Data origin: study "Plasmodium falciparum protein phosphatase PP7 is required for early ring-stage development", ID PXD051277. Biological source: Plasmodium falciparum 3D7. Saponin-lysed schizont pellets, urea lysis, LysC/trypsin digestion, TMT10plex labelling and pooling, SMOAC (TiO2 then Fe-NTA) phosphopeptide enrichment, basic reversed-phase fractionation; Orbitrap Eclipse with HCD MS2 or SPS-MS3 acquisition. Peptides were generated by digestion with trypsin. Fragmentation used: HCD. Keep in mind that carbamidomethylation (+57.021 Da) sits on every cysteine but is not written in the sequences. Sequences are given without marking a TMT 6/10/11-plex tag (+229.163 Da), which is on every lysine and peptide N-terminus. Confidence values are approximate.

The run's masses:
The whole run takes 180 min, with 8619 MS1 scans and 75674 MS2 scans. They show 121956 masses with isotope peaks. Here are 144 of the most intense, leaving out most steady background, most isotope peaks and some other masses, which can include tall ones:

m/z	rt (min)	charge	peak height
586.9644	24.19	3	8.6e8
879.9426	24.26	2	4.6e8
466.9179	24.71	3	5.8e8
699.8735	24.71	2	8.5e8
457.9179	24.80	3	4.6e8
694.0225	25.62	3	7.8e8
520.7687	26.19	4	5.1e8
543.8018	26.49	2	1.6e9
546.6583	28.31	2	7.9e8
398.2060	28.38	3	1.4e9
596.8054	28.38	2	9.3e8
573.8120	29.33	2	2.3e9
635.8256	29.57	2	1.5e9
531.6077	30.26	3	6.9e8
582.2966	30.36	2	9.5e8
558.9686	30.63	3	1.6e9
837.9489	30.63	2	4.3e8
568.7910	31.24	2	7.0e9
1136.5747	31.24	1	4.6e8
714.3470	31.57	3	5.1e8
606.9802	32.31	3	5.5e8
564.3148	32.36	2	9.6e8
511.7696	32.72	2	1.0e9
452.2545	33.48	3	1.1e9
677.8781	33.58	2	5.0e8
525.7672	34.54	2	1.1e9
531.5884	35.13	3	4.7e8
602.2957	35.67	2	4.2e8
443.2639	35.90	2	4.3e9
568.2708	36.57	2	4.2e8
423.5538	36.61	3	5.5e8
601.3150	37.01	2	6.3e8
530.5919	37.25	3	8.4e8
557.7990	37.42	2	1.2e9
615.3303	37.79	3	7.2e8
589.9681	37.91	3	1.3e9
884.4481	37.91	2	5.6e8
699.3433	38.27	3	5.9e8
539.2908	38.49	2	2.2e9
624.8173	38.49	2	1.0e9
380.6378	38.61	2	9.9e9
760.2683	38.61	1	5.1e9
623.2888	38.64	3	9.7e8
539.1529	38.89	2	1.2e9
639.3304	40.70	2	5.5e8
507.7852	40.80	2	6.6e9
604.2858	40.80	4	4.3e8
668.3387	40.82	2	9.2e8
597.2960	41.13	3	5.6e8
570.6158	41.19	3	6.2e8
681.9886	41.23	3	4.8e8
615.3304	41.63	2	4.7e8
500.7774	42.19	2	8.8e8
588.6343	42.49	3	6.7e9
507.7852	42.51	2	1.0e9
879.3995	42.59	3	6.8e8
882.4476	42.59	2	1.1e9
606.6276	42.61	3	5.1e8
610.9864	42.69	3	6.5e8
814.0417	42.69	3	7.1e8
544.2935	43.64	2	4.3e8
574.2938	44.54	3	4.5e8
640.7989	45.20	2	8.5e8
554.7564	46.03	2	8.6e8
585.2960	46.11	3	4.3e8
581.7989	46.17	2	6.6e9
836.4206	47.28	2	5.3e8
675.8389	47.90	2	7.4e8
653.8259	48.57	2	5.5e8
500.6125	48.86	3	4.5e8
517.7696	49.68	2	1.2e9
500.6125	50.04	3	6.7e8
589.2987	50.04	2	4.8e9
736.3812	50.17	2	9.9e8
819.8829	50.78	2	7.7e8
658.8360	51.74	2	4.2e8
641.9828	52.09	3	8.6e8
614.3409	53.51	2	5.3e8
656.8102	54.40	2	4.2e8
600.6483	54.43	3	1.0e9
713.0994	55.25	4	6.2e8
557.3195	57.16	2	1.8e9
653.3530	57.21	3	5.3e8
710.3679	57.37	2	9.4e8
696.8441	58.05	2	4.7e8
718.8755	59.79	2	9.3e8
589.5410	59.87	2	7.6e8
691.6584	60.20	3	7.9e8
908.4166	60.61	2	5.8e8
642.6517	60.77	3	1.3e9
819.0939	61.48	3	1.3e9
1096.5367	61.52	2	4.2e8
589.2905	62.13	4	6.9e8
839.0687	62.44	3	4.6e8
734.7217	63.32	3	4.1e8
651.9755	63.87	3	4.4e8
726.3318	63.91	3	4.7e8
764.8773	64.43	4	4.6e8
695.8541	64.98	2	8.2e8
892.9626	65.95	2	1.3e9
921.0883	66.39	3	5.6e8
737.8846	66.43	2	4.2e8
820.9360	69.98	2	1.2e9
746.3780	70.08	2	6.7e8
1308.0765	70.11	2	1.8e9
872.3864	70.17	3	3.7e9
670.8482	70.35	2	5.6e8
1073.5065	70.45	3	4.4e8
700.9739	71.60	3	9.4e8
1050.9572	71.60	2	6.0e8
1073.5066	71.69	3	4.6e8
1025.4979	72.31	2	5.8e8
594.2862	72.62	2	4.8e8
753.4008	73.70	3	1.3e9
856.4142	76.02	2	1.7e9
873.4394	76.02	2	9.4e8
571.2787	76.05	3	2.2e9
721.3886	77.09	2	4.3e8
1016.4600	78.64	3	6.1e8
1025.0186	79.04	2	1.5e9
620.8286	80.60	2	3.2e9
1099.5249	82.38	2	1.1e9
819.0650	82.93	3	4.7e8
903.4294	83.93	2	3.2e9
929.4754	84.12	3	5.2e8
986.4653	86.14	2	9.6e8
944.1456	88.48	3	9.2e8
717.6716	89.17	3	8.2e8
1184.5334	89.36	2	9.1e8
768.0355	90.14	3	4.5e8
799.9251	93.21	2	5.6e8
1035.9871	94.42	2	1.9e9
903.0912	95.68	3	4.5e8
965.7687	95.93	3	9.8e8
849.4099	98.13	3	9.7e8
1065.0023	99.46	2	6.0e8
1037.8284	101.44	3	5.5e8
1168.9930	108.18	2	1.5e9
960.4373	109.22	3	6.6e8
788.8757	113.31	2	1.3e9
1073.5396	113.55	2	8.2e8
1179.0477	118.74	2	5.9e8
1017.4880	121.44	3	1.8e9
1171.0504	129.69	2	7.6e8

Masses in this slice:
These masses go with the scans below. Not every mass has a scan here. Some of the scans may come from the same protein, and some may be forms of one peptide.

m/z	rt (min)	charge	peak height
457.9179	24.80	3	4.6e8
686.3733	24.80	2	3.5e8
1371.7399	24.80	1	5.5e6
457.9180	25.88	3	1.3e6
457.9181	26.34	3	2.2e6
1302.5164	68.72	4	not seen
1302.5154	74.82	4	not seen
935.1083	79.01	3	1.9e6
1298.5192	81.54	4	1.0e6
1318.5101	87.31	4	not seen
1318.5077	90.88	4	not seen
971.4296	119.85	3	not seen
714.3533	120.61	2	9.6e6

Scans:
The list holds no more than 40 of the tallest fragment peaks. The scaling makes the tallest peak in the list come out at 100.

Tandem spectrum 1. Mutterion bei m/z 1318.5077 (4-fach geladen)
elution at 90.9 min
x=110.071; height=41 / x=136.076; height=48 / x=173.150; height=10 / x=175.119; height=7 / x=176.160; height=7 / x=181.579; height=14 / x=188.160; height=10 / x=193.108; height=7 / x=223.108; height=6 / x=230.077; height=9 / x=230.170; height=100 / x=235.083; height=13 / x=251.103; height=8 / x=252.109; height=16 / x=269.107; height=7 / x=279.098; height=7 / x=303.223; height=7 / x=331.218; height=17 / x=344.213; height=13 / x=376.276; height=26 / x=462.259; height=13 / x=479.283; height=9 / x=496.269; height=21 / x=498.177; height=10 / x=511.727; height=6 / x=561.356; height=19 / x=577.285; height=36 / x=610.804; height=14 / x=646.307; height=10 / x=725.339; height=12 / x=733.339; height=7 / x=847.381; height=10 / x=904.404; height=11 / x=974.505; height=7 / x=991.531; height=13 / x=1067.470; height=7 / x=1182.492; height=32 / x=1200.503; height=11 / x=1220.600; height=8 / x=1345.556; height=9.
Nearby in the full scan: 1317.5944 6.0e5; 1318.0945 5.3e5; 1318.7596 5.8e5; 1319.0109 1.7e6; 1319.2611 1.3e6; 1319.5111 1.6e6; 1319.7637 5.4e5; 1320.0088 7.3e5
Assigned peaks:
- 376.276: y1
- 561.356: y3
- 991.531: y6
- 496.269: y6++
- 1220.600: y8
- 610.804: y8++
- 725.339: y10++
- 331.218: b1
- 462.259: b2
- 577.285: b3
- 974.505: y6-NH3
- 646.307: b4-H3PO4
- 733.339: b5-H3PO4
- 847.381: b6-H3PO4
- 904.404: b7-H3PO4
- 1067.470: b8-H3PO4
- 1182.492: b9-H3PO4
- 1345.556: b10-H3PO4
- 303.223: a1
- 230.077: internal DN
- 251.103: internal YD-CO
- 252.109: internal NH
- 269.107: internal HM
- 279.098: internal YD
- 498.177: internal NHMD
- 110.071: H immonium
- 136.076: Y immonium
- 230.170: intact tag
Suggested sequence: TMDS[Phospho]SNGYDYVNHMDNVQYS[Phospho]YDTEEDEDDNDNDNCRGQK [very low]; TMDS[Phospho]SNGYDYVNHMDNVQYSY[Phospho]DTEEDEDDNDNDNCRGQK [very low]; TMDS[Phospho]SNGYDYVNHMDNVQY[Phospho]SYDTEEDEDDNDNDNCRGQK [very low]; TMDSS[Phospho]NGYDYVNHMDNVQYS[Phospho]YDTEEDEDDNDNDNCRGQK [very low]
The doubt is over which residue is modified.
Source protein: Uncharacterized protein (PF3D7_0606000, C6KSQ8), if the peptide is right

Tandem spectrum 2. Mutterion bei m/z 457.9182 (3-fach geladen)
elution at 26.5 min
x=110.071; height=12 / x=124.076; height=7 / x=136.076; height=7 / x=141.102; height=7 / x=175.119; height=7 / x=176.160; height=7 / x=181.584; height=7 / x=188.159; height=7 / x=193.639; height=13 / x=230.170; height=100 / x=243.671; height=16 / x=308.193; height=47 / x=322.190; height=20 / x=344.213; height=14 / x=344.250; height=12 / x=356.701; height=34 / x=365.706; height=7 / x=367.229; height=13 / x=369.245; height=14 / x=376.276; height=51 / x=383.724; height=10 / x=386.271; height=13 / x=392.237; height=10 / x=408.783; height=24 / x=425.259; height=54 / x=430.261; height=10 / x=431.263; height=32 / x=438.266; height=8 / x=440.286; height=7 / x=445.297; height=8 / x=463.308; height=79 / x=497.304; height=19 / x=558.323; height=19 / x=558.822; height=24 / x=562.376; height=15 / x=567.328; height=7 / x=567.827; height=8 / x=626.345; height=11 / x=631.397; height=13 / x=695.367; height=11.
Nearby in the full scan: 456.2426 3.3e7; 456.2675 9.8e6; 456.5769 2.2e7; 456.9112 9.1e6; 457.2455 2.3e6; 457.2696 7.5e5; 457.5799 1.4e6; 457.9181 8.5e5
Assigned peaks:
- 376.276: y1
- 463.308: y2
- 562.376: y3
- 386.271: b1
- 193.639: b1++
- 322.190: b3++
- 445.297: y2-H2O
- 631.397: y4-H3PO4
- 497.304: b2-NH3
- 626.345: b3-NH3
- 356.701: b4-H3PO4++
- 425.259: precursor-H3PO4+++
- 230.170: intact tag
Suggested sequence: RQES[Phospho]VSK [very high]
Source protein: Uncharacterized protein (PF3D7_0606000, C6KSQ8)

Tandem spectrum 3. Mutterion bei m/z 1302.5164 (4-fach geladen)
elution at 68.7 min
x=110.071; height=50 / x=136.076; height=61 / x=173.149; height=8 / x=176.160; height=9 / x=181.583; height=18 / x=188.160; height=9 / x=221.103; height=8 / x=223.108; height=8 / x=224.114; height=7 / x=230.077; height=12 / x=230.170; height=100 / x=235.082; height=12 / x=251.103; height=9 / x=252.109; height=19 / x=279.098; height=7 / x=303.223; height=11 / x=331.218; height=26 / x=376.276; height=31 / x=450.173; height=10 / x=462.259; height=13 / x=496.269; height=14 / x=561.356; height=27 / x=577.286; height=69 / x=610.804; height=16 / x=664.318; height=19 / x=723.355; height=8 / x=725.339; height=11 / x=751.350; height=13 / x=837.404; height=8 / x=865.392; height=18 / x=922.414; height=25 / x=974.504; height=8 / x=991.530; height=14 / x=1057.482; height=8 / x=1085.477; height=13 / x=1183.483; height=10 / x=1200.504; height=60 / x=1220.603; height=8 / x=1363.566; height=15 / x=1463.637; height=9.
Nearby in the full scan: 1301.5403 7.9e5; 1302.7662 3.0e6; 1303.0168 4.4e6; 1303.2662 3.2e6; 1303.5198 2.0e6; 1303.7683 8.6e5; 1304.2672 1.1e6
Assigned peaks:
- 376.276: y1
- 561.356: y3
- 991.530: y6
- 496.269: y6++
- 1220.603: y8
- 610.804: y8++
- 725.339: y10++
- 331.218: b1
- 462.259: b2
- 577.286: b3
- 664.318: b4
- 751.350: b5
- 865.392: b6
- 922.414: b7
- 1085.477: b8
- 1200.504: b9
- 1363.566: b10
- 974.504: y6-NH3
- 1183.483: b9-NH3
- 303.223: a1
- 723.355: a5
- 1057.482: a8
- 224.114: internal NH-CO
- 230.077: internal DN
- 251.103: internal YD-CO
- 252.109: internal NH
- 279.098: internal YD
- 110.071: H immonium
- 136.076: Y immonium
- 230.170: intact tag
Suggested sequence: TMDSSNGYDYVNHM[Oxidation]DNVQYS[Phospho]YDTEEDEDDNDNDNCRGQK [low]; TMDSSNGYDYVNHM[Oxidation]DNVQYSYDT[Phospho]EEDEDDNDNDNCRGQK [very low]; TMDSSNGYDYVNHM[Oxidation]DNVQYSY[Phospho]DTEEDEDDNDNDNCRGQK [very low]; TMDSSNGYDYVNHM[Oxidation]DNVQY[Phospho]SYDTEEDEDDNDNDNCRGQK [very low]
The doubt is over which residue is modified.
Source protein: Uncharacterized protein (PF3D7_0606000, C6KSQ8)

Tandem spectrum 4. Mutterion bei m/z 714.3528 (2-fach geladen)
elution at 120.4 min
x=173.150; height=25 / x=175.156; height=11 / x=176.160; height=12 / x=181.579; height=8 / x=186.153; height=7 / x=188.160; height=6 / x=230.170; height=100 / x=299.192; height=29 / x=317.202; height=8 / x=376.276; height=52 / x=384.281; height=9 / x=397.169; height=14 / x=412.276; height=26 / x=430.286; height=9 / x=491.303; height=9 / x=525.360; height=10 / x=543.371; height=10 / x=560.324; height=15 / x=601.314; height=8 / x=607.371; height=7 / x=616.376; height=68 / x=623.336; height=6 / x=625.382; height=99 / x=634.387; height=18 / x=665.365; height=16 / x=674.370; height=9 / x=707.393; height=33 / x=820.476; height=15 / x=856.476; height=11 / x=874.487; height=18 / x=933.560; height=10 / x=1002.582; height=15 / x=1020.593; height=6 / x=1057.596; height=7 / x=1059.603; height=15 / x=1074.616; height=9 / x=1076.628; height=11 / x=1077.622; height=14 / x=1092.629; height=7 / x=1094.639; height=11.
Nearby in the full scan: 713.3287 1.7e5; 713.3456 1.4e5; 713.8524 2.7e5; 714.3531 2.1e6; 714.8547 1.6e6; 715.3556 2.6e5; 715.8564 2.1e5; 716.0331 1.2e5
Assigned peaks:
- 376.276: y1
- 491.303: y2
- 397.169: b1
- 623.336: b3
- 560.324: y3-H3PO4
- 707.393: y4-H3PO4
- 820.476: y5-H3PO4
- 933.560: y6-H3PO4
- 412.276: b2-H3PO4
- 525.360: b3-H3PO4
- 665.365: precursor-H3PO4++
- 230.170: intact tag
Suggested sequence: S[Phospho]LLFS[Phospho]DK [high]
Source protein: Uncharacterized protein (PF3D7_0606000, C6KSQ8)

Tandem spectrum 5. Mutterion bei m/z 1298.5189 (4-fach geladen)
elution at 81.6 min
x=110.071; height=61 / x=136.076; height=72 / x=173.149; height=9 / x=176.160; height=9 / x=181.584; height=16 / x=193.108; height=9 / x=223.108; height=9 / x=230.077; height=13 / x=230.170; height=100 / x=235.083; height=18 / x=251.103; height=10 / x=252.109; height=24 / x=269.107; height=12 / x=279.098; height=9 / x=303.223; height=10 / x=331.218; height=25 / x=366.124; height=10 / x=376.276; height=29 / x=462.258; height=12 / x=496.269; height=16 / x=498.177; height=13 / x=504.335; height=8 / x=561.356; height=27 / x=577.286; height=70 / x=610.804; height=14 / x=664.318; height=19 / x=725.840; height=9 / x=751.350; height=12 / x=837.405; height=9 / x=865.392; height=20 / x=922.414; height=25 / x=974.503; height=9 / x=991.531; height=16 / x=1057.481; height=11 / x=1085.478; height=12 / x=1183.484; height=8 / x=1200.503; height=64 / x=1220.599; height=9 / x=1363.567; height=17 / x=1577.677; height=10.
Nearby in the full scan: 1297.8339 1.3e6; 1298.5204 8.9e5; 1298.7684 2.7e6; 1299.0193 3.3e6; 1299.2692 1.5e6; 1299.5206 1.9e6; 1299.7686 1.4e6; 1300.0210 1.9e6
Assigned peaks:
- 376.276: y1
- 504.335: y2
- 561.356: y3
- 991.531: y6
- 496.269: y6++
- 1220.599: y8
- 610.804: y8++
- 331.218: b1
- 462.258: b2
- 577.286: b3
- 664.318: b4
- 751.350: b5
- 865.392: b6
- 922.414: b7
- 1085.478: b8
- 1200.503: b9
- 1363.567: b10
- 974.503: y6-NH3
- 1183.484: b9-NH3
- 303.223: a1
- 1057.481: a8
- 230.077: internal DN
- 251.103: internal YD-CO
- 252.109: internal NH
- 269.107: internal HM
- 279.098: internal YD
- 498.177: internal NHMD
- 110.071: H immonium
- 136.076: Y immonium
- 230.170: intact tag
Suggested sequence: TMDSSNGYDYVNHMDNVQYS[Phospho]YDTEEDEDDNDNDNCRGQK [low]; TMDSSNGYDYVNHMDNVQYSYDT[Phospho]EEDEDDNDNDNCRGQK [very low]; TMDSSNGYDYVNHMDNVQYSY[Phospho]DTEEDEDDNDNDNCRGQK [very low]; TMDSSNGYDYVNHMDNVQY[Phospho]SYDTEEDEDDNDNDNCRGQK [very low]
The doubt is over which residue is modified.
Source protein: Uncharacterized protein (PF3D7_0606000, C6KSQ8)

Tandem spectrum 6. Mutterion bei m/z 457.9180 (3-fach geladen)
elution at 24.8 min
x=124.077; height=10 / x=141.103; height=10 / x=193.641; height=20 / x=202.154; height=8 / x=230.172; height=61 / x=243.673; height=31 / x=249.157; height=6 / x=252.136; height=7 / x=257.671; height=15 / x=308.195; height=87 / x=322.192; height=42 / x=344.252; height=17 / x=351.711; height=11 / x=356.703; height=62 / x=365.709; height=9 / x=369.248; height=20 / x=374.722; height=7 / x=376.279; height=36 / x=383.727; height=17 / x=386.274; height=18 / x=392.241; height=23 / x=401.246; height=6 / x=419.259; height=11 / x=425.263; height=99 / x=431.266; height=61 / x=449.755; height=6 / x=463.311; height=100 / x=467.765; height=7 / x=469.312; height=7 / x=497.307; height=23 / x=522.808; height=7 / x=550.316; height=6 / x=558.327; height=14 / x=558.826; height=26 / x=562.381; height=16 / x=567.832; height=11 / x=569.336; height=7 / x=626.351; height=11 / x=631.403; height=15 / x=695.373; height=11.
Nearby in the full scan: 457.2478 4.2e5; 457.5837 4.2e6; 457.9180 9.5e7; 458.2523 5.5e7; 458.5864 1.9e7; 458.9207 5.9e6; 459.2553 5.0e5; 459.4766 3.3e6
The same precursor as scan 2, but 2 min earlier. The peaks in common include that scan's b1, b1++, b3++, y1, y2 and y3.
Assigned peaks:
- 376.279: y1
- 463.311: y2
- 562.381: y3
- 386.274: b1
- 193.641: b1++
- 257.671: b2++
- 322.192: b3++
- 631.403: y4-H3PO4
- 497.307: b2-NH3
- 249.157: b2-NH3++
- 626.351: b3-NH3
- 356.703: b4-H3PO4++
- 449.755: b6-H3PO4++
- 425.263: precursor-H3PO4+++
- 230.172: intact tag
Suggested sequence: RQES[Phospho]VSK [very high]
Source protein: Uncharacterized protein (PF3D7_0606000, C6KSQ8)

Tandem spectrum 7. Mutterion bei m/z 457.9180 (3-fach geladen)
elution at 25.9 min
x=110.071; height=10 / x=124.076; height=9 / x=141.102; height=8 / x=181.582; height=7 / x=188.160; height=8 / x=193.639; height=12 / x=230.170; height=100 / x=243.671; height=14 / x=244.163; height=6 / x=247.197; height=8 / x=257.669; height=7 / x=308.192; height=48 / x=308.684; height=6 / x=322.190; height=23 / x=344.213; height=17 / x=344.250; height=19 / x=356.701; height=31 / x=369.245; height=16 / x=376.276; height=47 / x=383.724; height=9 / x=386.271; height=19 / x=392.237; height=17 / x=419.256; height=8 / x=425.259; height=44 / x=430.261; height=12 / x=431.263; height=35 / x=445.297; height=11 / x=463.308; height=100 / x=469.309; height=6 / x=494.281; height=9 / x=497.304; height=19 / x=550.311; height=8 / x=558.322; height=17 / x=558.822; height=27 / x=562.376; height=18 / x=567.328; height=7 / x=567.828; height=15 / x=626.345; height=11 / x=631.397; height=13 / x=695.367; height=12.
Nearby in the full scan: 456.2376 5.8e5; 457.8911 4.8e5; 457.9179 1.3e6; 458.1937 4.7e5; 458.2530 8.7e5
The same precursor as scan 6. The peaks in common include that scan's b1, b1++, b2++, b3++, y1, y2 and y3.
Assigned peaks:
- 376.276: y1
- 463.308: y2
- 562.376: y3
- 386.271: b1
- 193.639: b1++
- 257.669: b2++
- 322.190: b3++
- 445.297: y2-H2O
- 631.397: y4-H3PO4
- 497.304: b2-NH3
- 626.345: b3-NH3
- 356.701: b4-H3PO4++
- 425.259: precursor-H3PO4+++
- 230.170: intact tag
Suggested sequence: RQES[Phospho]VSK [very high]
Source protein: Uncharacterized protein (PF3D7_0606000, C6KSQ8)

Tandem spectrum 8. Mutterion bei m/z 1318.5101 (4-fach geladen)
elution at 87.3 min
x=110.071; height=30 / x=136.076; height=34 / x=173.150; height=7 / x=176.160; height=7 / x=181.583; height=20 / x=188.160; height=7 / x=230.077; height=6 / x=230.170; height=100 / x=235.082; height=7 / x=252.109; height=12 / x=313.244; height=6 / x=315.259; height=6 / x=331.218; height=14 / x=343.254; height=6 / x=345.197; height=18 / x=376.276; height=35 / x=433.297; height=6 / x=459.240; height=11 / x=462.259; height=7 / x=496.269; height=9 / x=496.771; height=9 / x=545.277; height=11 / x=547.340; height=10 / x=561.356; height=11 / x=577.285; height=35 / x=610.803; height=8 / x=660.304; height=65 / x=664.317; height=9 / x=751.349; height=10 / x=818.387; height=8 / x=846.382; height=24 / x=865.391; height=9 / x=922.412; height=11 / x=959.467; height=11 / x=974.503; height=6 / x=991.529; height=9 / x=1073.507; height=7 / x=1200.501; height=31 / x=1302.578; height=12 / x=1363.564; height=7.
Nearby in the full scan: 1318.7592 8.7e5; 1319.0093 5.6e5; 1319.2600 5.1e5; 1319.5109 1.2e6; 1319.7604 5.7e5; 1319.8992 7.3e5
Assigned peaks:
- 376.276: y1
- 561.356: y3
- 991.529: y6
- 496.269: y6++
- 610.803: y8++
- 331.218: b1
- 462.259: b2
- 577.285: b3
- 664.317: b4
- 751.349: b5
- 865.391: b6
- 922.412: b7
- 1200.501: b9
- 1363.564: b10
- 974.503: y6-NH3
- 230.077: internal DN
- 252.109: internal NH
- 110.071: H immonium
- 136.076: Y immonium
- 230.170: intact tag
- 496.771: y6++ iso1
Suggested sequence: TMDSSNGYDYVNHMDNVQYS[Phospho]YDT[Phospho]EEDEDDNDNDNCRGQK [very low]; TMDSSNGYDYVNHMDNVQYS[Phospho]Y[Phospho]DTEEDEDDNDNDNCRGQK [very low]; TMDSSNGYDYVNHMDNVQY[Phospho]S[Phospho]YDTEEDEDDNDNDNCRGQK [very low]; TMDSSNGYDYVNHMDNVQY[Phospho]SYDT[Phospho]EEDEDDNDNDNCRGQK [very low]
The doubt is over which residue is modified.
Source protein: Uncharacterized protein (PF3D7_0606000, C6KSQ8), if the peptide is right

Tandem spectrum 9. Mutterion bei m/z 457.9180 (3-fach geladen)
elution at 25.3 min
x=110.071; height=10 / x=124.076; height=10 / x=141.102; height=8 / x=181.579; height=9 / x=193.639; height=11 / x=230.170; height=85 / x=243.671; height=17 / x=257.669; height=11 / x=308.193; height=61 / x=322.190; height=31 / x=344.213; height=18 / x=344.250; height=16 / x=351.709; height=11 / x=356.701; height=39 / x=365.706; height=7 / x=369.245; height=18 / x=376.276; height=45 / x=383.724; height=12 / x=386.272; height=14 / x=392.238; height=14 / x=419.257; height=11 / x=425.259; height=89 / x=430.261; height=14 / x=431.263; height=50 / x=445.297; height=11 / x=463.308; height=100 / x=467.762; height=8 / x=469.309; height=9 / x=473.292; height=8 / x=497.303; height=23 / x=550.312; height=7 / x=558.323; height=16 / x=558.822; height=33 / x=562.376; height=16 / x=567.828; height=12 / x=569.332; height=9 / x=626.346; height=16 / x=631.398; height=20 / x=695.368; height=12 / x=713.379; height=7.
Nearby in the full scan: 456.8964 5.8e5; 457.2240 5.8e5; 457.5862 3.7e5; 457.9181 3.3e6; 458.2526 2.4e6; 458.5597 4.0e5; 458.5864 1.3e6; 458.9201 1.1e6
The same precursor as scan 6. The peaks in common include that scan's b1, b1++, b2++, b3++, y1, y2 and y3.
Assigned peaks:
- 376.276: y1
- 463.308: y2
- 562.376: y3
- 386.272: b1
- 193.639: b1++
- 257.669: b2++
- 322.190: b3++
- 445.297: y2-H2O
- 631.398: y4-H3PO4
- 497.303: b2-NH3
- 626.346: b3-NH3
- 356.701: b4-H3PO4++
- 425.259: precursor-H3PO4+++
- 230.170: intact tag
Suggested sequence: RQES[Phospho]VSK [very high]
Source protein: Uncharacterized protein (PF3D7_0606000, C6KSQ8)

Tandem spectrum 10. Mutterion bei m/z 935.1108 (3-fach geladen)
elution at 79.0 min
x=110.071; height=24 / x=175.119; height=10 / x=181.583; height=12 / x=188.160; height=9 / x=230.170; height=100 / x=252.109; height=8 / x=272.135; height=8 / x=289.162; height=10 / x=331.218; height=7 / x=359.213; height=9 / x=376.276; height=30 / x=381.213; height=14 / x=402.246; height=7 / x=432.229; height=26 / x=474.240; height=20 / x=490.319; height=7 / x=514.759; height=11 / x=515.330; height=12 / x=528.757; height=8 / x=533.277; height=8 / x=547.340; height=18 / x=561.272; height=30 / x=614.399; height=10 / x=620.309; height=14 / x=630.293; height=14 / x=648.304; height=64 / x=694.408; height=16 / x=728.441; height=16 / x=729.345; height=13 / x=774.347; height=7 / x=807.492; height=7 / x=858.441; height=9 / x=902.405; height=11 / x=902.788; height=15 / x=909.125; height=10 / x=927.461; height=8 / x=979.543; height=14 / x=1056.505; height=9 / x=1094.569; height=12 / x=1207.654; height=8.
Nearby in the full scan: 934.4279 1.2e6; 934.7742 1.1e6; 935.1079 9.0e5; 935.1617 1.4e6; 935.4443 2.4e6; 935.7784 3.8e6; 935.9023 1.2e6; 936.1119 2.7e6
Assigned peaks:
- 175.119: y1
- 289.162: y2
- 402.246: y3
- 515.330: y4
- 614.399: y5
- 728.441: y6
- 979.543: y8
- 1094.569: y9
- 1207.654: y10
- 432.229: b2
- 561.272: b3
- 648.304: b4
- 858.441: b6
- 272.135: y2-NH3
- 630.293: b4-H2O
- 927.461: b7-H3PO4
- 1056.505: b8-H3PO4
- 533.277: a3
- 620.309: a4
- 252.109: internal NH
- 110.071: H immonium
- 230.170: intact tag
Suggested sequence: SDESPLS[Phospho]EQNAEIDNHNVLINR [very high]
Source protein: Uncharacterized protein (PF3D7_0606000, C6KSQ8)

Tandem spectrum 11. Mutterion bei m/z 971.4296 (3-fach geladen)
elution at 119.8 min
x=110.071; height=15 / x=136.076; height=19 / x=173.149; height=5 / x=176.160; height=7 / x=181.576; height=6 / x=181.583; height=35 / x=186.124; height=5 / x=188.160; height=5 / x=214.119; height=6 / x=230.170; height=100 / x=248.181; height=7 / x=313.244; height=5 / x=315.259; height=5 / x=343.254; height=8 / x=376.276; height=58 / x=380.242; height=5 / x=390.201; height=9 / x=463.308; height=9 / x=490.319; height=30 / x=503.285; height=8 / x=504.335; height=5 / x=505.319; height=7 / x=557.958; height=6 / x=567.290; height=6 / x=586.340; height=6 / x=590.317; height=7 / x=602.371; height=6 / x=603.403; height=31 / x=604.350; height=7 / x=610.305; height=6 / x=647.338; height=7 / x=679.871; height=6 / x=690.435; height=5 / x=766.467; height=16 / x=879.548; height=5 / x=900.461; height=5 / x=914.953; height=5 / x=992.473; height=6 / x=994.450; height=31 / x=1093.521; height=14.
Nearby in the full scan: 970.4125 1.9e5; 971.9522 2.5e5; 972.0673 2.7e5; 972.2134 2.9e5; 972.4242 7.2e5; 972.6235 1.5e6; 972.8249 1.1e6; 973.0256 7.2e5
Assigned peaks:
- 376.276: y1
- 490.319: y2
- 603.403: y3
- 766.467: y4
- 879.548: y5
- 390.201: b1
- 503.285: b2
- 590.317: b3
- 647.338: b4
- 994.450: b7-H3PO4
- 1093.521: b8-H3PO4
- 136.076: Y immonium
- 230.170: intact tag
Suggested sequence: CLSGYS[Phospho]DVAS[Phospho]NNM[Oxidation]NDLYINK [very high]
Source protein: Uncharacterized protein (PF3D7_0606000, C6KSQ8)

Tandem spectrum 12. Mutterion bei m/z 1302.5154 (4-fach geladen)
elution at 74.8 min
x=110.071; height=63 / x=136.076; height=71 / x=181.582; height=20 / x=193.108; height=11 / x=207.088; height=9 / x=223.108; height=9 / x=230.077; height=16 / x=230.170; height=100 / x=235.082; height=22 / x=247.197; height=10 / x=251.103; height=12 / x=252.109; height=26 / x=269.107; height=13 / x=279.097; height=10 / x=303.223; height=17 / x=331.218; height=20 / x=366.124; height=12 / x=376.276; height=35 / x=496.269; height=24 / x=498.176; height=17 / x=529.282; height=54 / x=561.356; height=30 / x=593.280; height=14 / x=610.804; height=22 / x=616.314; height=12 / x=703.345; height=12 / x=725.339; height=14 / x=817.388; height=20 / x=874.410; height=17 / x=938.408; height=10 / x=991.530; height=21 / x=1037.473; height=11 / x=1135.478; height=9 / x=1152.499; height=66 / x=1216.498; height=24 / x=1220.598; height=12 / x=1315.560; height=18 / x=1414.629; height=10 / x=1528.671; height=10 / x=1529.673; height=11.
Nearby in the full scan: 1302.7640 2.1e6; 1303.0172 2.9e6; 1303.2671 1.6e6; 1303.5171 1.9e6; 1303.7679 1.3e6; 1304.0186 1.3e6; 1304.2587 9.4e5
Assigned peaks:
- 376.276: y1
- 561.356: y3
- 991.530: y6
- 496.269: y6++
- 1220.598: y8
- 610.804: y8++
- 725.339: y10++
- 331.218: b1
- 593.280: b3
- 938.408: b7
- 1216.498: b9
- 529.282: b3-CH4SO
- 616.314: b4-CH4SO
- 703.345: b5-CH4SO
- 817.388: b6-CH4SO
- 874.410: b7-CH4SO
- 1037.473: b8-CH4SO
- 1152.499: b9-CH4SO
- 1315.560: b10-CH4SO
- 1414.629: b11-CH4SO
- 1528.671: b12-CH4SO
- 303.223: a1
- 230.077: internal DN
- 251.103: internal YD-CO
- 252.109: internal NH
- 269.107: internal HM
- 279.097: internal YD
- 498.176: internal NHMD
- 110.071: H immonium
- 136.076: Y immonium
- 230.170: intact tag
- 1529.673: b12-CH4SO iso1
Suggested sequence: TM[Oxidation]DSSNGYDYVNHMDNVQYS[Phospho]YDTEEDEDDNDNDNCRGQK [very low]; TM[Oxidation]DSSNGYDYVNHMDNVQYSYDT[Phospho]EEDEDDNDNDNCRGQK [very low]; TM[Oxidation]DSSNGYDY[Phospho]VNHMDNVQYSYDTEEDEDDNDNDNCRGQK [very low]; TM[Oxidation]DSSNGYDYVNHMDNVQYSY[Phospho]DTEEDEDDNDNDNCRGQK [very low]
The doubt is over which residue is modified.
Source protein: Uncharacterized protein (PF3D7_0606000, C6KSQ8), if the peptide is right

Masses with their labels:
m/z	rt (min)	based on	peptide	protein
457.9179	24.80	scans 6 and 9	RQES[Phospho]VSK	Uncharacterized protein (C6KSQ8)
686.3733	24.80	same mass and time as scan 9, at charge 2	RQES[Phospho]VSK	Uncharacterized protein (C6KSQ8)
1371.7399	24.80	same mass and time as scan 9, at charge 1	RQES[Phospho]VSK	Uncharacterized protein (C6KSQ8)
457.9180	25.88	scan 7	RQES[Phospho]VSK	Uncharacterized protein (C6KSQ8)
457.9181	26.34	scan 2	RQES[Phospho]VSK	Uncharacterized protein (C6KSQ8)
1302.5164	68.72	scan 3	TMDSSNGYDYVNHM[Oxidation]DNVQYS[Phospho]YDTEEDEDDNDNDNCRGQK (site uncertain)	Uncharacterized protein (C6KSQ8)
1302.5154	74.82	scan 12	TM[Oxidation]DSSNGYDYVNHMDNVQYS[Phospho]YDTEEDEDDNDNDNCRGQK (only a guess)	Uncharacterized protein (C6KSQ8), if the peptide is right
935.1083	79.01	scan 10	SDESPLS[Phospho]EQNAEIDNHNVLINR	Uncharacterized protein (C6KSQ8)
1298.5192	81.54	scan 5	TMDSSNGYDYVNHMDNVQYS[Phospho]YDTEEDEDDNDNDNCRGQK (site uncertain)	Uncharacterized protein (C6KSQ8)
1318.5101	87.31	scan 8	TMDSSNGYDYVNHMDNVQYS[Phospho]YDT[Phospho]EEDEDDNDNDNCRGQK (only a guess)	Uncharacterized protein (C6KSQ8), if the peptide is right
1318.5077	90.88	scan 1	TMDS[Phospho]SNGYDYVNHMDNVQYS[Phospho]YDTEEDEDDNDNDNCRGQK (only a guess)	Uncharacterized protein (C6KSQ8), if the peptide is right
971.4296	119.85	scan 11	CLSGYS[Phospho]DVAS[Phospho]NNM[Oxidation]NDLYINK	Uncharacterized protein (C6KSQ8)
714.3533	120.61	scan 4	S[Phospho]LLFS[Phospho]DK	Uncharacterized protein (C6KSQ8)

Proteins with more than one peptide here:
- Scans 2, 3, 4, 5, 6, 7, 9, 10 and 11: 5 peptides of Uncharacterized protein (PF3D7_0606000, C6KSQ8). These scans cover residues 470-491, 502-521, 539-552 and 586-624 of its 1063 residues. Scans 1, 8 and 12 may belong here too.